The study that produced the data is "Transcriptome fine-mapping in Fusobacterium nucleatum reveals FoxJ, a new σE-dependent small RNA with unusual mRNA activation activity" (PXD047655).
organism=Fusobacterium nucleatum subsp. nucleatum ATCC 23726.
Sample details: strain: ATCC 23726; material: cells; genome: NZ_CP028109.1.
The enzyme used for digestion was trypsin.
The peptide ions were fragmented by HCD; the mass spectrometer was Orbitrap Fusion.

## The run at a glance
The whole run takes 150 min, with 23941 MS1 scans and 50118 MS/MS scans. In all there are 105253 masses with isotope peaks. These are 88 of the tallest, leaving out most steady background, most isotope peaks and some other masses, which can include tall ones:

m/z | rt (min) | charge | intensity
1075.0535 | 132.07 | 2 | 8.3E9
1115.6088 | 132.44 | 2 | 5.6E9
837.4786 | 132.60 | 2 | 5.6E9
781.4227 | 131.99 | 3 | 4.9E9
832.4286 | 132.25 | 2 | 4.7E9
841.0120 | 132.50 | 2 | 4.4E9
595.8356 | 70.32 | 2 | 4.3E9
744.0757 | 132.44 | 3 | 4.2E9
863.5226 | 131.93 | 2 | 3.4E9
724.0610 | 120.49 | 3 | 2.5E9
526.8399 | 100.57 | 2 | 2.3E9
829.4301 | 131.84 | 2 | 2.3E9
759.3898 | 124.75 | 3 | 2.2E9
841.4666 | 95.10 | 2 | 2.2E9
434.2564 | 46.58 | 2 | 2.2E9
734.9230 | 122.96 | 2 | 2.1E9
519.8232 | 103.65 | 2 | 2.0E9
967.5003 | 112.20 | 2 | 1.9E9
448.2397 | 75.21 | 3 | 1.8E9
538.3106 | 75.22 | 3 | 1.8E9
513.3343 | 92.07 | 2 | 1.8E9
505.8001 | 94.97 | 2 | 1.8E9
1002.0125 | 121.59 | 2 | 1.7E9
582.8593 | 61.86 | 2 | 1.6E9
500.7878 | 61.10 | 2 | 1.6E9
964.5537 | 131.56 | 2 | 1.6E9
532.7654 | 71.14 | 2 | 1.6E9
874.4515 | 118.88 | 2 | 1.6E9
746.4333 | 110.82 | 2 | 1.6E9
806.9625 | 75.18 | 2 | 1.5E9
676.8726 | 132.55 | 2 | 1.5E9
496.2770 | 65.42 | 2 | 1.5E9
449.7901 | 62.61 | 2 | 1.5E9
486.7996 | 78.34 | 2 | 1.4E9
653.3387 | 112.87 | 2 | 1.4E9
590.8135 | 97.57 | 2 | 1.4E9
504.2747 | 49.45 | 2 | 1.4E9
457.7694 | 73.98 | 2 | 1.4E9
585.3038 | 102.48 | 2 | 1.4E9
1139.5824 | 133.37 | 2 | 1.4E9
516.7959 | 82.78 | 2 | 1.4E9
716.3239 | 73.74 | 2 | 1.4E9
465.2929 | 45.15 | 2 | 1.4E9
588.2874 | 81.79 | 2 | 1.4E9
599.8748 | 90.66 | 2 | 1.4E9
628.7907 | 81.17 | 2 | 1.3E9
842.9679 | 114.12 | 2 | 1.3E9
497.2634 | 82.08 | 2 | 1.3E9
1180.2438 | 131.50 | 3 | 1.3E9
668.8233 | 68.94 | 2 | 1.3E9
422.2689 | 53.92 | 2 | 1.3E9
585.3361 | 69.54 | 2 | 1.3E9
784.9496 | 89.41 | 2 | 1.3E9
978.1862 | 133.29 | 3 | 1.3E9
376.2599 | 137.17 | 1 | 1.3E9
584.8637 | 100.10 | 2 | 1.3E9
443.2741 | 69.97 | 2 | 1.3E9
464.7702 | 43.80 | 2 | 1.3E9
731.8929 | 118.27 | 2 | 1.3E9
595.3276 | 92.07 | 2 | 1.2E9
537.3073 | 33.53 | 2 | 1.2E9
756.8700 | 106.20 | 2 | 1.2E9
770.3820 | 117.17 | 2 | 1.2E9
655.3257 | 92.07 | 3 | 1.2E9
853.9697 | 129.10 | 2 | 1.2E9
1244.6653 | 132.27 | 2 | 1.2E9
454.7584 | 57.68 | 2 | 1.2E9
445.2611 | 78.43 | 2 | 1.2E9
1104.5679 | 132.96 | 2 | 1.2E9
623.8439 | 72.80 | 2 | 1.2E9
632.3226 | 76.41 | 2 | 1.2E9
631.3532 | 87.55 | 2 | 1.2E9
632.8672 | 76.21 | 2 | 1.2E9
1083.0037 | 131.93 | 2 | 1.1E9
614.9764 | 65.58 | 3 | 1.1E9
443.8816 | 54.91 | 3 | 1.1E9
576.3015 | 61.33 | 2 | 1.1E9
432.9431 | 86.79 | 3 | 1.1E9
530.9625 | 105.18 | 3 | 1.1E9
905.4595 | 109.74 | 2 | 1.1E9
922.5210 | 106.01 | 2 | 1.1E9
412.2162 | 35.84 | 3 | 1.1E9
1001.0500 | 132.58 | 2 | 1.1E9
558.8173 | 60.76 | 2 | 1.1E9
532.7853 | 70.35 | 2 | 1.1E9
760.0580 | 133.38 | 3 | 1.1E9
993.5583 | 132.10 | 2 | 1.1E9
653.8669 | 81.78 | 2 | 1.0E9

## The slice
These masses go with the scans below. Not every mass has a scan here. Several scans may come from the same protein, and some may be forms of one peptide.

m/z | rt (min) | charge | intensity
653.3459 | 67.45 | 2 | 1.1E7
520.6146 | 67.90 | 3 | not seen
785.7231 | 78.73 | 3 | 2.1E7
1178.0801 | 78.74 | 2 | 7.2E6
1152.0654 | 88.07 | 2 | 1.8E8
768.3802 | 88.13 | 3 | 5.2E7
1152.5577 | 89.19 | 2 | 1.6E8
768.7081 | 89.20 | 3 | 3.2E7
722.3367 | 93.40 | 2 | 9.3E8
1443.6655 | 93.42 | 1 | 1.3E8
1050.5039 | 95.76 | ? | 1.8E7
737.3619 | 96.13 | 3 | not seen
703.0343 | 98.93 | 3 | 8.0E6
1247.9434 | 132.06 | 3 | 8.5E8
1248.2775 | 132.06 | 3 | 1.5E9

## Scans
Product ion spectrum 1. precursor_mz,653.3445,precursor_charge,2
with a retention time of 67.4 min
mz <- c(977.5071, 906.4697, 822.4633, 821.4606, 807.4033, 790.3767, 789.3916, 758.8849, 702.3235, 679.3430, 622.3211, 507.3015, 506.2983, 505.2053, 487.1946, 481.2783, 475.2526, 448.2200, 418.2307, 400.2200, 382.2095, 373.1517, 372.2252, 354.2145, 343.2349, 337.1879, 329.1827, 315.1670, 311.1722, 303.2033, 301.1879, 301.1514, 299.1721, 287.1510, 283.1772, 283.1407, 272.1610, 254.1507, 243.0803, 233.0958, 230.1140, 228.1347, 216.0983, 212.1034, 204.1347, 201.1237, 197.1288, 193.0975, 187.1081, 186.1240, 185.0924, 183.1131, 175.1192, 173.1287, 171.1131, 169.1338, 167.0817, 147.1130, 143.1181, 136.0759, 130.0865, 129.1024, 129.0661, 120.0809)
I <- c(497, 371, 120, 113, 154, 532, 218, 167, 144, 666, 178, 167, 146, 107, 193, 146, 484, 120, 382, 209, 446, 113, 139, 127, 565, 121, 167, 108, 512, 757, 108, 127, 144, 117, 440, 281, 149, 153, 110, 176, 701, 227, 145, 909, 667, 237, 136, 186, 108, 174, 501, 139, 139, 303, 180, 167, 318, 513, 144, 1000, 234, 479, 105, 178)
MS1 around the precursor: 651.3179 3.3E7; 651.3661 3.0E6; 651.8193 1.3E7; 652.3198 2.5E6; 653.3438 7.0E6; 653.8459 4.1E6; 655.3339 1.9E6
Best hit: GATVAVQGFGN[+0.9840]VGK
Posterior probability: 99%
Ion assignments:
y1+ 147.11
y2+ 204.13
y3+ 303.20
y4+ 418.23
y5+ 475.25
y6+ 622.32
y7+ 679.34
y8+ 807.40
y9+ 906.47
y10+ 977.51
b2+ 129.07
b3+ 230.11
b4+ 329.18
b5+ 400.22
y1-H2O+ 129.10
y1-NH3+ 130.09
y2-H2O+ 186.12
y2-NH3+ 187.11
y8-NH3+ 790.38
b3-H2O+ 212.10
b4-H2O+ 311.17
b5-H2O+ 382.21
b6-H2O+ 481.28
a4+ 301.19
a5+ 372.23
VA-CO internal 143.12
VA internal 171.11
TV-CO internal 173.13
TV-H2O internal 183.11
TV internal 201.12
VQ internal 228.13
ATV-H2O internal 254.15
ATV internal 272.16
AVQ internal 299.17
imm(F) 120.08

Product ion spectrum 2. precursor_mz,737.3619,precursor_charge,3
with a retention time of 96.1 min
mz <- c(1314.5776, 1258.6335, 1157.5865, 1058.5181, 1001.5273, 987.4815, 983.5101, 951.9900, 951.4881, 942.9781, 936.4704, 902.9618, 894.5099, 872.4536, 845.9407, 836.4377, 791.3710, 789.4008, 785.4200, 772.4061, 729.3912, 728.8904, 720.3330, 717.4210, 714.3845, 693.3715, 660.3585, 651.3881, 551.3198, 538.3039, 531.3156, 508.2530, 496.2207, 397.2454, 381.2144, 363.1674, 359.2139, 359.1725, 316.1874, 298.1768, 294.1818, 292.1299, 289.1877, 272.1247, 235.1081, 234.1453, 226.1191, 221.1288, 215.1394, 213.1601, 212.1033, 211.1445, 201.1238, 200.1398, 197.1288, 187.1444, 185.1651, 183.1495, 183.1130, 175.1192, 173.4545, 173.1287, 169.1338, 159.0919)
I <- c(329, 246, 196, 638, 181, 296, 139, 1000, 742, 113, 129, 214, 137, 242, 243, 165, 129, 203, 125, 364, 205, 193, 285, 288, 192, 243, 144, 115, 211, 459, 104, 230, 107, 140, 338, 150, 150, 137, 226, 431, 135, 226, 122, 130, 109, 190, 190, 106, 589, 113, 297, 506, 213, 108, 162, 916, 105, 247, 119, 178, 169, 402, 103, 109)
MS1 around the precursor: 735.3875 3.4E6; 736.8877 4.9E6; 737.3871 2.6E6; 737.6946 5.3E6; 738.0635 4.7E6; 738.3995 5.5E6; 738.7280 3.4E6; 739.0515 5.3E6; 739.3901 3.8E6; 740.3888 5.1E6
Best hit: GAYAIYKDSGFTFEELEAAK
Posterior probability: 90%
Ion assignments:
y3+ 289.19
y5+ 531.32
y6+ 660.36
y7+ 789.40
y8+ 936.47
b3+ 292.13
b4+ 363.17
y2-H2O+ 200.14
y2-NH3+ 201.12

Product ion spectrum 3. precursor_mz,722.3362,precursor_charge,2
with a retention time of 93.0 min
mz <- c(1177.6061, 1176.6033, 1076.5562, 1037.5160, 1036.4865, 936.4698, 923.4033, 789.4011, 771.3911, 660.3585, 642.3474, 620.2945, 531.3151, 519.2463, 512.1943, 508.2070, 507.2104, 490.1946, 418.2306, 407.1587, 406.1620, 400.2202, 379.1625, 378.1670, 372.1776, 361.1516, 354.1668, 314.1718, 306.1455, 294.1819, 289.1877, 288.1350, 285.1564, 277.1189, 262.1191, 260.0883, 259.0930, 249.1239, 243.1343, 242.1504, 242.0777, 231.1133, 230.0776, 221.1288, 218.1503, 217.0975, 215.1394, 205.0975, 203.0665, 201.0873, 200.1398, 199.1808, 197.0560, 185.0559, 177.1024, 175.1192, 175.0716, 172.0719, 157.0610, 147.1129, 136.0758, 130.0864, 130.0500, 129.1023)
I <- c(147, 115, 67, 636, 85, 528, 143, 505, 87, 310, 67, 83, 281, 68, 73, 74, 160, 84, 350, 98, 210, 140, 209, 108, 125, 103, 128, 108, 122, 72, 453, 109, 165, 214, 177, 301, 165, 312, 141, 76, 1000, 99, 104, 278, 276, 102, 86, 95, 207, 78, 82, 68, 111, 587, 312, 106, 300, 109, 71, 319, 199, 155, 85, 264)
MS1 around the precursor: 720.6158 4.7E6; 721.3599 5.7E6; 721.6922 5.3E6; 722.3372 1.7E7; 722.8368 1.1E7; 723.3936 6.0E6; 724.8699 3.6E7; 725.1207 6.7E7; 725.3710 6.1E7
Against scan 2, this peptide measures about 766.41 Da lighter. Shared peaks include scan 2's y3+, y5+, y6+, y7+ and y8+.
Best hit: DSGFTFEELEAAK
Posterior probability: 99%
Ion assignments:
y1+ 147.11
y2+ 218.15
y3+ 289.19
y4+ 418.23
y5+ 531.32
y6+ 660.36
y7+ 789.40
y8+ 936.47
y9+ 1037.52
b2+ 203.07
b3+ 260.09
b4+ 407.16
b5+ 508.21
y1-H2O+ 129.10
y1-NH3+ 130.09
y2-H2O+ 200.14
y4-H2O+ 400.22
y6-H2O+ 642.35
y7-H2O+ 771.39
b2-H2O+ 185.06
b3-H2O+ 242.08
b5-H2O+ 490.19
a2+ 175.07
a4+ 379.16
GF-CO internal 177.10
EA internal 201.09
GF internal 205.10
EL-CO internal 215.14
FT-CO internal 221.13
FT-H2O internal 231.11
EL internal 243.13
FT internal 249.12
EE internal 259.09
FE internal 277.12
GFT-H2O internal 288.14
GFT internal 306.15
LEA internal 314.17
EEL-H2O internal 354.17
EEL internal 372.18
TFE internal 378.17
FEE internal 406.16
TFEE internal 507.21
FEEL internal 519.25

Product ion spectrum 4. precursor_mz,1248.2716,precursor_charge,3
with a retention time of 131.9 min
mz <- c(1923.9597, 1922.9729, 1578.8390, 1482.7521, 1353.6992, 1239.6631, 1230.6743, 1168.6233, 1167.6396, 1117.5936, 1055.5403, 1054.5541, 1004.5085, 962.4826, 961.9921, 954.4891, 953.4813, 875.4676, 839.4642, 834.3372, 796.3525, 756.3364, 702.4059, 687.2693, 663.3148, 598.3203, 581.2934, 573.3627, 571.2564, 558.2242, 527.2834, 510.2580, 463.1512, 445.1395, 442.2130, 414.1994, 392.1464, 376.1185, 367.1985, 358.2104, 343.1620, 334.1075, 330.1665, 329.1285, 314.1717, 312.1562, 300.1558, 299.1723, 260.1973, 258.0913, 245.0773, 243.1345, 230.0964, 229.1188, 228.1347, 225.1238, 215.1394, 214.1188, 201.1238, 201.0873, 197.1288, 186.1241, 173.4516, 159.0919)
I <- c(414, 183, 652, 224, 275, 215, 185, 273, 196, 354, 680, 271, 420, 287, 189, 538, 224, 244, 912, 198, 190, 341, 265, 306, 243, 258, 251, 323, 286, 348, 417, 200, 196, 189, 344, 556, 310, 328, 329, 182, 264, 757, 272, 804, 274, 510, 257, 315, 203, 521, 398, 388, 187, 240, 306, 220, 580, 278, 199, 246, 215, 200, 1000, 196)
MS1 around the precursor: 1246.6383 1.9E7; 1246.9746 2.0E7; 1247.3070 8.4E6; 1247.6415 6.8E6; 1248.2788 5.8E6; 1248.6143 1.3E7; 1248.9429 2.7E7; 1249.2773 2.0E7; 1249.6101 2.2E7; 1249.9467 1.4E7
Best hit: ELSMDEFWALNVEAIAPC[+57.0215]ALENAITN[+0.9840]HEAELIK
Posterior probability: 45%
Not ruled out: EISMDEFWALNVEAIAPC[+57.0215]ALENAITN[+0.9840]HEAELIK, probability 45%
Mass alone cannot separate the I and L versions.
Ion assignments, taking the likeliest candidate:
y2+ 260.20
y5+ 573.36
y6+ 702.41
y7+ 839.46
y8+ 954.49
y9+ 1055.54
y10+ 1168.62
y11+ 1239.66
y12+ 1353.70
y13+ 1482.75
y17+ 1923.96
y17++ 962.48
b2+ 243.13
b3+ 330.17
y17-H2O++ 953.48
b2-H2O+ 225.12
b3-H2O+ 312.16
b5-H2O+ 558.22
b6-H2O+ 687.27
b7-H2O+ 834.34
a2+ 215.14
ALN internal 299.17
VEA internal 300.16
EAI internal 314.17
APC[+57.0215] internal 329.13
SMD internal 334.11
NVE internal 343.16
MDE internal 376.12
DEF internal 392.15
NVEA internal 414.20
IAPC[+57.0215] internal 442.21
SMDE internal 463.15
PC[+57.0215]ALE internal 571.26
imm(W) 159.09

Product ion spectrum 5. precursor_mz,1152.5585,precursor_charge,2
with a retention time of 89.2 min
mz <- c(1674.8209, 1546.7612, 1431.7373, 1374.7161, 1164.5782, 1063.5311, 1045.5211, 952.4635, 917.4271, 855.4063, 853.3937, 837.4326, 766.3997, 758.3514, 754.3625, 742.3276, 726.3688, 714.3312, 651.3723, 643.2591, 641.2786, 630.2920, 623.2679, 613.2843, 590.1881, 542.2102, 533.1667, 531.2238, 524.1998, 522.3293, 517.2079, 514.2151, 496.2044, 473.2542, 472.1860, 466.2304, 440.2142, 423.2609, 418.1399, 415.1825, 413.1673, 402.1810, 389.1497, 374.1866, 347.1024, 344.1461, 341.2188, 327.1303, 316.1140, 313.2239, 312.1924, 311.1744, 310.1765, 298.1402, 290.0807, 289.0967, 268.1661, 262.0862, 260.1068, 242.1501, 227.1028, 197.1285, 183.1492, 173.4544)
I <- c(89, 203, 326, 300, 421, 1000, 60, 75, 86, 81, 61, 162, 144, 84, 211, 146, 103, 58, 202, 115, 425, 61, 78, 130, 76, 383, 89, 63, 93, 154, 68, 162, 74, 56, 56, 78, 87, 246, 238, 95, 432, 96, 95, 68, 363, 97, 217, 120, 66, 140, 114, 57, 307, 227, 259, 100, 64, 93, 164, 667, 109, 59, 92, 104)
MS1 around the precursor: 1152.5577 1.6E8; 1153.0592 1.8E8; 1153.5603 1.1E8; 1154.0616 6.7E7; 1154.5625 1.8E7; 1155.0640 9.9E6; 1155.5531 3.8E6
Best hit: AGIVC[+57.0215]EGAN[+0.9840]GPITPEADEVLYK
Posterior probability: 99%
Ion assignments:
y2+ 310.18
y3+ 423.26
y4+ 522.33
y5+ 651.37
y6+ 766.40
y7+ 837.43
y9+ 1063.53
y10+ 1164.58
y12+ 1374.72
y13+ 1431.74
y14+ 1546.76
y16+ 1674.82
b3+ 242.15
b4+ 341.22
b6+ 630.29
b8+ 758.35
y9-H2O+ 1045.52
a4+ 313.22
PE internal 227.10
VC[+57.0215] internal 260.11
C[+57.0215]E-CO internal 262.09
GPI internal 268.17
C[+57.0215]E internal 290.08
PEA internal 298.14
PIT internal 312.19
EAD internal 316.11
DEV internal 344.15
C[+57.0215]EG internal 347.10
VC[+57.0215]E internal 389.15
PEAD internal 413.17
ADEV internal 415.18
C[+57.0215]EGA internal 418.14
PEADE internal 542.21
PEADEV internal 641.28

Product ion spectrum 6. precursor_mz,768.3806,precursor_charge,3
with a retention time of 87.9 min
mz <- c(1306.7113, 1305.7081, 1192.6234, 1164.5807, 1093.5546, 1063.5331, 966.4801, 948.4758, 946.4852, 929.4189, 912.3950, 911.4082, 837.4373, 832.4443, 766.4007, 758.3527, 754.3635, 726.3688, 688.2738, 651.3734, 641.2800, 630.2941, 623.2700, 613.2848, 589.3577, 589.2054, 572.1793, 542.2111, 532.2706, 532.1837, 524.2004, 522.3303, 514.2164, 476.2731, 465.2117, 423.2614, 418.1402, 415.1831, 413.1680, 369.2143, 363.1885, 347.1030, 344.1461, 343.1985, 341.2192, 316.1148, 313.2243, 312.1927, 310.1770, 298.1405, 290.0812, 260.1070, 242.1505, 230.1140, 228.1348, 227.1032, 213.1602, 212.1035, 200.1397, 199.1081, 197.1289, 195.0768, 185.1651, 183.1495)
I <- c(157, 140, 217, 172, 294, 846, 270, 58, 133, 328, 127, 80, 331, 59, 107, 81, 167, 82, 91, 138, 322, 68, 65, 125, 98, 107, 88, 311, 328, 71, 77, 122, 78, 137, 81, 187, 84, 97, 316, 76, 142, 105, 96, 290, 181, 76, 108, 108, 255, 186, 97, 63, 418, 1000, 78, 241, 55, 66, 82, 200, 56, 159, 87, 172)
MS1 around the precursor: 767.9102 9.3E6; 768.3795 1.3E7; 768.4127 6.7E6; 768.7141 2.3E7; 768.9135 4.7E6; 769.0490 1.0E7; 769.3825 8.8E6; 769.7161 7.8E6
Compared with scan 5, the neutral mass is about 0.98 Da lighter. Shared peaks include that scan's y2+, y3+, y4+, y5+, y6+, y7+, y9+ and y10+.
Best hit: AGIVC[+57.0215]EGANGPITPEADEVLYK
Posterior probability: 99%
Ion assignments:
y2+ 310.18
y3+ 423.26
y4+ 522.33
y5+ 651.37
y6+ 766.40
y7+ 837.44
y8+ 966.48
y9+ 1063.53
y9++ 532.27
y10+ 1164.58
b3+ 242.15
b4+ 341.22
b6+ 630.29
b8+ 758.35
b10+ 929.42
y8-H2O+ 948.48
b10-H2O+ 911.41
b10-NH3+ 912.40
a4+ 313.22
PEA internal 298.14
PIT internal 312.19
EAD internal 316.11
DEV internal 344.15
C[+57.0215]EG internal 347.10
GPIT internal 369.21
PEAD internal 413.17
ADEV internal 415.18
C[+57.0215]EGA internal 418.14
PEADE internal 542.21
PEADEV internal 641.28
Further peaks fit a co-eluting peptide: TQIVFNNELLSEK [z=2] - b2+ 230.11, b3+ 343.20, y3+ 363.19, y4+ 476.27, y5+ 589.36, y7+ 832.44, y8+ 946.49, y9+ 1093.55, y10+ 1192.62, y11+ 1305.71

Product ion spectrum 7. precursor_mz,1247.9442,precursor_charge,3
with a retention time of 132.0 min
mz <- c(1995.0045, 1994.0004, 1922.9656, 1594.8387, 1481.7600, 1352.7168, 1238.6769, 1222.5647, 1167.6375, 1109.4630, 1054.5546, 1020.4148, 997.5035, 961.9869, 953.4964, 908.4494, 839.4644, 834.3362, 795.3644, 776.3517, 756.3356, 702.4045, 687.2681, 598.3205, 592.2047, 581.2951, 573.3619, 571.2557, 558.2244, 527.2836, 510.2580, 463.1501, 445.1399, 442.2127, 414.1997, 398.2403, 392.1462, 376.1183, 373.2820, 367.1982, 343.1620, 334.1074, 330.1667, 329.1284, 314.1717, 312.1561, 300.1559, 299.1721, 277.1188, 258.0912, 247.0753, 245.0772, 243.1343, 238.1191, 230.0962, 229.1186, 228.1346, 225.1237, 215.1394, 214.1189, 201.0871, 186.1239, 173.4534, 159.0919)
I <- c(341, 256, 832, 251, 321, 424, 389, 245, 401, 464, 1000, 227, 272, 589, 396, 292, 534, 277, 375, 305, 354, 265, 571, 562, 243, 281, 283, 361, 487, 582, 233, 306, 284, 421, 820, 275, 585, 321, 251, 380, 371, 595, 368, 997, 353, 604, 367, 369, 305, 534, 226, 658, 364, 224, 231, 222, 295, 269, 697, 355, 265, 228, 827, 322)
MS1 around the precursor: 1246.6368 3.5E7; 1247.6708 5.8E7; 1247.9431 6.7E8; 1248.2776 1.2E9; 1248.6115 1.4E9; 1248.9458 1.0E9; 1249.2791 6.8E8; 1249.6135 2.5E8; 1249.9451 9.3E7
Best hit: ELSMDEFWALNVEAIAPC[+57.0215]ALENAITNHEAELIK
Posterior probability: 50%
Not ruled out: EISMDEFWALNVEAIAPC[+57.0215]ALENAITNHEAELIK, probability 50%
Mass alone cannot separate the I and L versions.
Ion assignments, taking the likeliest candidate:
y3+ 373.28
y5+ 573.36
y6+ 702.40
y7+ 839.46
y9+ 1054.55
y10+ 1167.64
y11+ 1238.68
y12+ 1352.72
y13+ 1481.76
y14+ 1594.84
y17+ 1922.97
y17++ 961.99
y18+ 1994.00
y18++ 997.50
b2+ 243.13
b3+ 330.17
b9+ 1109.46
b2-H2O+ 225.12
b3-H2O+ 312.16
b5-H2O+ 558.22
b6-H2O+ 687.27
b7-H2O+ 834.34
b8-H2O+ 1020.41
a2+ 215.14
NV-CO internal 186.12
EA internal 201.09
NV internal 214.12
LN internal 228.13
VE internal 229.12
PC[+57.0215]-CO internal 230.10
DE internal 245.08
MD internal 247.08
PC[+57.0215] internal 258.09
EF internal 277.12
ALN internal 299.17
VEA internal 300.16
EAI internal 314.17
APC[+57.0215] internal 329.13
SMD internal 334.11
NVE internal 343.16
MDE internal 376.12
DEF internal 392.15
ALNV internal 398.24
NVEA internal 414.20
IAPC[+57.0215] internal 442.21
SMDE internal 463.15
PC[+57.0215]ALE internal 571.26
imm(W) 159.09
y18+ isotope 1995.00

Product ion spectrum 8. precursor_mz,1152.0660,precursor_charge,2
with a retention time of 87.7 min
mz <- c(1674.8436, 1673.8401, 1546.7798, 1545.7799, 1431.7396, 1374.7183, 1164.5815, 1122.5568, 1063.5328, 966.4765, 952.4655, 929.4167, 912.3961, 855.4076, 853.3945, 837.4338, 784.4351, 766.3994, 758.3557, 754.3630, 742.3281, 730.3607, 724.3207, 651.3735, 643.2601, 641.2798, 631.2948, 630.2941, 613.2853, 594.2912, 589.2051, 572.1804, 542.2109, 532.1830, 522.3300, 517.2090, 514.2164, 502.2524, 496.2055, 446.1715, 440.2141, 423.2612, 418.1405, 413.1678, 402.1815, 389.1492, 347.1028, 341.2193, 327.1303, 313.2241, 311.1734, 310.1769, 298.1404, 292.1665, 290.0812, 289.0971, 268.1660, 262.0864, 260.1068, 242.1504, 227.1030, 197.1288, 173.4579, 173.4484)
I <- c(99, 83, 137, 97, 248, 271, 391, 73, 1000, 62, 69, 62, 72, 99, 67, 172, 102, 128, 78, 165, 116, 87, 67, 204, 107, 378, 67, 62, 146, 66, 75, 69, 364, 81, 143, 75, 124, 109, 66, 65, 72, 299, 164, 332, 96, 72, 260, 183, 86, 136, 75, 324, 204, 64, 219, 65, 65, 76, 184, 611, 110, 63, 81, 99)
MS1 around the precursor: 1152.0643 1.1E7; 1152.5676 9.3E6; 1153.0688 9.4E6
Same neutral mass as scan 6, in a different charge state and at about the same time. Recurring here: that scan's y3+, y4+, y5+, y6+, y7+, y8+, y9+ and y10+.
Best hit: AGIVC[+57.0215]EGANGPITPEADEVLYK
Posterior probability: 99%
Ion assignments:
y2+ 310.18
y3+ 423.26
y4+ 522.33
y5+ 651.37
y6+ 766.40
y7+ 837.43
y8+ 966.48
y9+ 1063.53
y10+ 1164.58
y12+ 1374.72
y13+ 1431.74
y14+ 1545.78
y16+ 1673.84
b3+ 242.15
b4+ 341.22
b6+ 630.29
b8+ 758.36
b10+ 929.42
y2-H2O+ 292.17
b10-NH3+ 912.40
a4+ 313.22
a8+ 730.36
PE internal 227.10
VC[+57.0215] internal 260.11
C[+57.0215]E-CO internal 262.09
GPI internal 268.17
C[+57.0215]E internal 290.08
PEA internal 298.14
C[+57.0215]EG internal 347.10
VC[+57.0215]E internal 389.15
PEAD internal 413.17
C[+57.0215]EGA internal 418.14
VC[+57.0215]EG internal 446.17
PEADE internal 542.21
PEADEV internal 641.28
y14+ isotope 1546.78
y16+ isotope 1674.84

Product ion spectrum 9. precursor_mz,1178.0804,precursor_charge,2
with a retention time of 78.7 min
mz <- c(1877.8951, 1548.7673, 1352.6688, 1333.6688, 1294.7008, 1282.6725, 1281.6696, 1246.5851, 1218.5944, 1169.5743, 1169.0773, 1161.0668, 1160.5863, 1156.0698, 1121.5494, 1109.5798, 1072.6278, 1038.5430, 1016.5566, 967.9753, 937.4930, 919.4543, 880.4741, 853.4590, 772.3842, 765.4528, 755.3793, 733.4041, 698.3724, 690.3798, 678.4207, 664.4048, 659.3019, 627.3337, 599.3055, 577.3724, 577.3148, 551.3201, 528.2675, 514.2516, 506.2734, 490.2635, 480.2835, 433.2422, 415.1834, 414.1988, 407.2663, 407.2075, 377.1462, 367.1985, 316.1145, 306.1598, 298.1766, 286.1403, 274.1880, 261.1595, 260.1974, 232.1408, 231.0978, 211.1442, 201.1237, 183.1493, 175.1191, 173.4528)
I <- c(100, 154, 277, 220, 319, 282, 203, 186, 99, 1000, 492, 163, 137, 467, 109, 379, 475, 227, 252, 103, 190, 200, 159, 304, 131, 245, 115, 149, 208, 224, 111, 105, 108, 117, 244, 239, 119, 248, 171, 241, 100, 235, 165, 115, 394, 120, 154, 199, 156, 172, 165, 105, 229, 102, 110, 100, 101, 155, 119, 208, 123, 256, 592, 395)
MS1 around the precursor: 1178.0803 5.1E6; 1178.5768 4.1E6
Best hit: PLSYGGSQGRNEATGFGVAVTMR
Posterior probability: 99%
Ion assignments:
y1+ 175.12
y2+ 306.16
y3+ 407.21
y4+ 506.27
y5+ 577.31
y7+ 733.40
y8+ 880.47
y9+ 937.49
y10+ 1038.54
y11+ 1109.58
y13+ 1352.67
y18++ 919.45
b2+ 211.14
b3+ 298.18
b12+ 1246.59
y15-NH3+ 1548.77
y19-NH3+ 1877.90
a2+ 183.15
a12+ 1218.59
p-H2O++ 1169.08
p-NH3++ 1169.57

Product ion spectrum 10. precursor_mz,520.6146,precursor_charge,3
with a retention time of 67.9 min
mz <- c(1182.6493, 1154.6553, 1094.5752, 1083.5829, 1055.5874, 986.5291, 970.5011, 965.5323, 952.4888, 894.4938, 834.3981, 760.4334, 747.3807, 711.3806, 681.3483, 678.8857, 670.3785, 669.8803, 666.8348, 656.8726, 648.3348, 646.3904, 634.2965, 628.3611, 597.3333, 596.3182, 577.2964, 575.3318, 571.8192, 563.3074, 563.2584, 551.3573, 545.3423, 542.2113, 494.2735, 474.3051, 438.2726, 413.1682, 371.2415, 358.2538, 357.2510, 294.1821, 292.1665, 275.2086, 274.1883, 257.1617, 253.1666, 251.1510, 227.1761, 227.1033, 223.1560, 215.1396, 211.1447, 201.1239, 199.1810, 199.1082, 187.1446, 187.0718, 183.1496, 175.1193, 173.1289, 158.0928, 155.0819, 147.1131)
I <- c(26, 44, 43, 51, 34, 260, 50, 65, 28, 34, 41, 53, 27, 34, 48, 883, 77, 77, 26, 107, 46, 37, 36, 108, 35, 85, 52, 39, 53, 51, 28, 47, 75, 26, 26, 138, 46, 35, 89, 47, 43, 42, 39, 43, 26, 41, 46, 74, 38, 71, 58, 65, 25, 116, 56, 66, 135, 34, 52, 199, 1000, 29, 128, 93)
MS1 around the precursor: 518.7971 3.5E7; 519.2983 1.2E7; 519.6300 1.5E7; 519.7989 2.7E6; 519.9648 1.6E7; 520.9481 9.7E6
Best hit: GPITPEADEVLYKK
Posterior probability: 90%
Ion assignments:
y1+ 147.11
y2+ 275.21
y3+ 438.27
y4+ 551.36
y7+ 894.49
y8+ 965.53
y9+ 1094.58
y10++ 596.32
b2+ 155.08
b6-H2O+ 577.30
b7-H2O+ 648.33

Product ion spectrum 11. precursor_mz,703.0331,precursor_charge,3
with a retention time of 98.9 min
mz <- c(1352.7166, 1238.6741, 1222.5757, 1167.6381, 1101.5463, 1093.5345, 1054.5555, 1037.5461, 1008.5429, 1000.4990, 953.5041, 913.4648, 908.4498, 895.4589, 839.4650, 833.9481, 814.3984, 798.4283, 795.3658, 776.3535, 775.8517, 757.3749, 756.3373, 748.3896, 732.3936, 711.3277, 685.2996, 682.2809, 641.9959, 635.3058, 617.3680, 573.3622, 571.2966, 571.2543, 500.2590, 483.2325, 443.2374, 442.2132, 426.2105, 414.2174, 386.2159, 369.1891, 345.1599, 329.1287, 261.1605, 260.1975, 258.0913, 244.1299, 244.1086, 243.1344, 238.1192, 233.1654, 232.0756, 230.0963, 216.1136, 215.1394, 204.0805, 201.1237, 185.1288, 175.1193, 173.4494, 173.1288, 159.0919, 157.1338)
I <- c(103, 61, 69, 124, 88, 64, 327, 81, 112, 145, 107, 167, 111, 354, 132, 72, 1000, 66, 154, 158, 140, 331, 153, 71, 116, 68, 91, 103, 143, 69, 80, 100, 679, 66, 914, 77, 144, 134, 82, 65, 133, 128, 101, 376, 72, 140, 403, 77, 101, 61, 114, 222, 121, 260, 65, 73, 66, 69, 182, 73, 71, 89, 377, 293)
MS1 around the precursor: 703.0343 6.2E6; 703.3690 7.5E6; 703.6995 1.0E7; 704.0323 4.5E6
Best hit: IAPC[+57.0215]ALENAITNHEAELIK
Posterior probability: 99%
Ion assignments:
y2+ 260.20
y5+ 573.36
y7+ 839.47
y8+ 953.50
y9+ 1054.56
y10+ 1167.64
y11+ 1238.67
y12+ 1352.72
y16++ 913.46
b2+ 185.13
b4+ 442.21
a2+ 157.13
a4+ 414.22

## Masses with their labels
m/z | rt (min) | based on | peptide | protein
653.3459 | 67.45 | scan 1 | GATVAVQGFGN[+0.9840]VGK | gluD
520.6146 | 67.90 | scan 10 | GPITPEADEVLYKK | gluD
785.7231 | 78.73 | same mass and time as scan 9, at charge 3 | PLSYGGSQGRNEATGFGVAVTMR | gluD
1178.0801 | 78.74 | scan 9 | PLSYGGSQGRNEATGFGVAVTMR | gluD
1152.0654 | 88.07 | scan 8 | AGIVC[+57.0215]EGANGPITPEADEVLYK | gluD
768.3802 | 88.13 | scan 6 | AGIVC[+57.0215]EGANGPITPEADEVLYK | gluD
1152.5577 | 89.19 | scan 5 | AGIVC[+57.0215]EGAN[+0.9840]GPITPEADEVLYK | gluD
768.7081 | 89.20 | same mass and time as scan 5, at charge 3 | AGIVC[+57.0215]EGAN[+0.9840]GPITPEADEVLYK | gluD
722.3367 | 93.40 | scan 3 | DSGFTFEELEAAK | gluD
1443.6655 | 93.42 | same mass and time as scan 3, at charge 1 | DSGFTFEELEAAK | gluD
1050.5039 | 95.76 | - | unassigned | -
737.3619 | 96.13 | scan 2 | GAYAIYKDSGFTFEELEAAK | gluD
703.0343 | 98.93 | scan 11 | IAPC[+57.0215]ALENAITNHEAELIK | gluD
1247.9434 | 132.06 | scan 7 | ELSMDEFWALNVEAIAPC[+57.0215]ALENAITNHEAELIK (I or L uncertain) | gluD
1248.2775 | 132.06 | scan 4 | ELSMDEFWALNVEAIAPC[+57.0215]ALENAITN[+0.9840]HEAELIK (I or L uncertain) | gluD

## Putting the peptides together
- Scans 1, 2, 3, 4, 5, 6, 7, 8, 9, 10 and 11: 8 peptides of Glutamate dehydrogenase (gluD, D5RE87). These scans cover residues 178-200, 212-225, 249-268 and 281-336 of its 425 residues.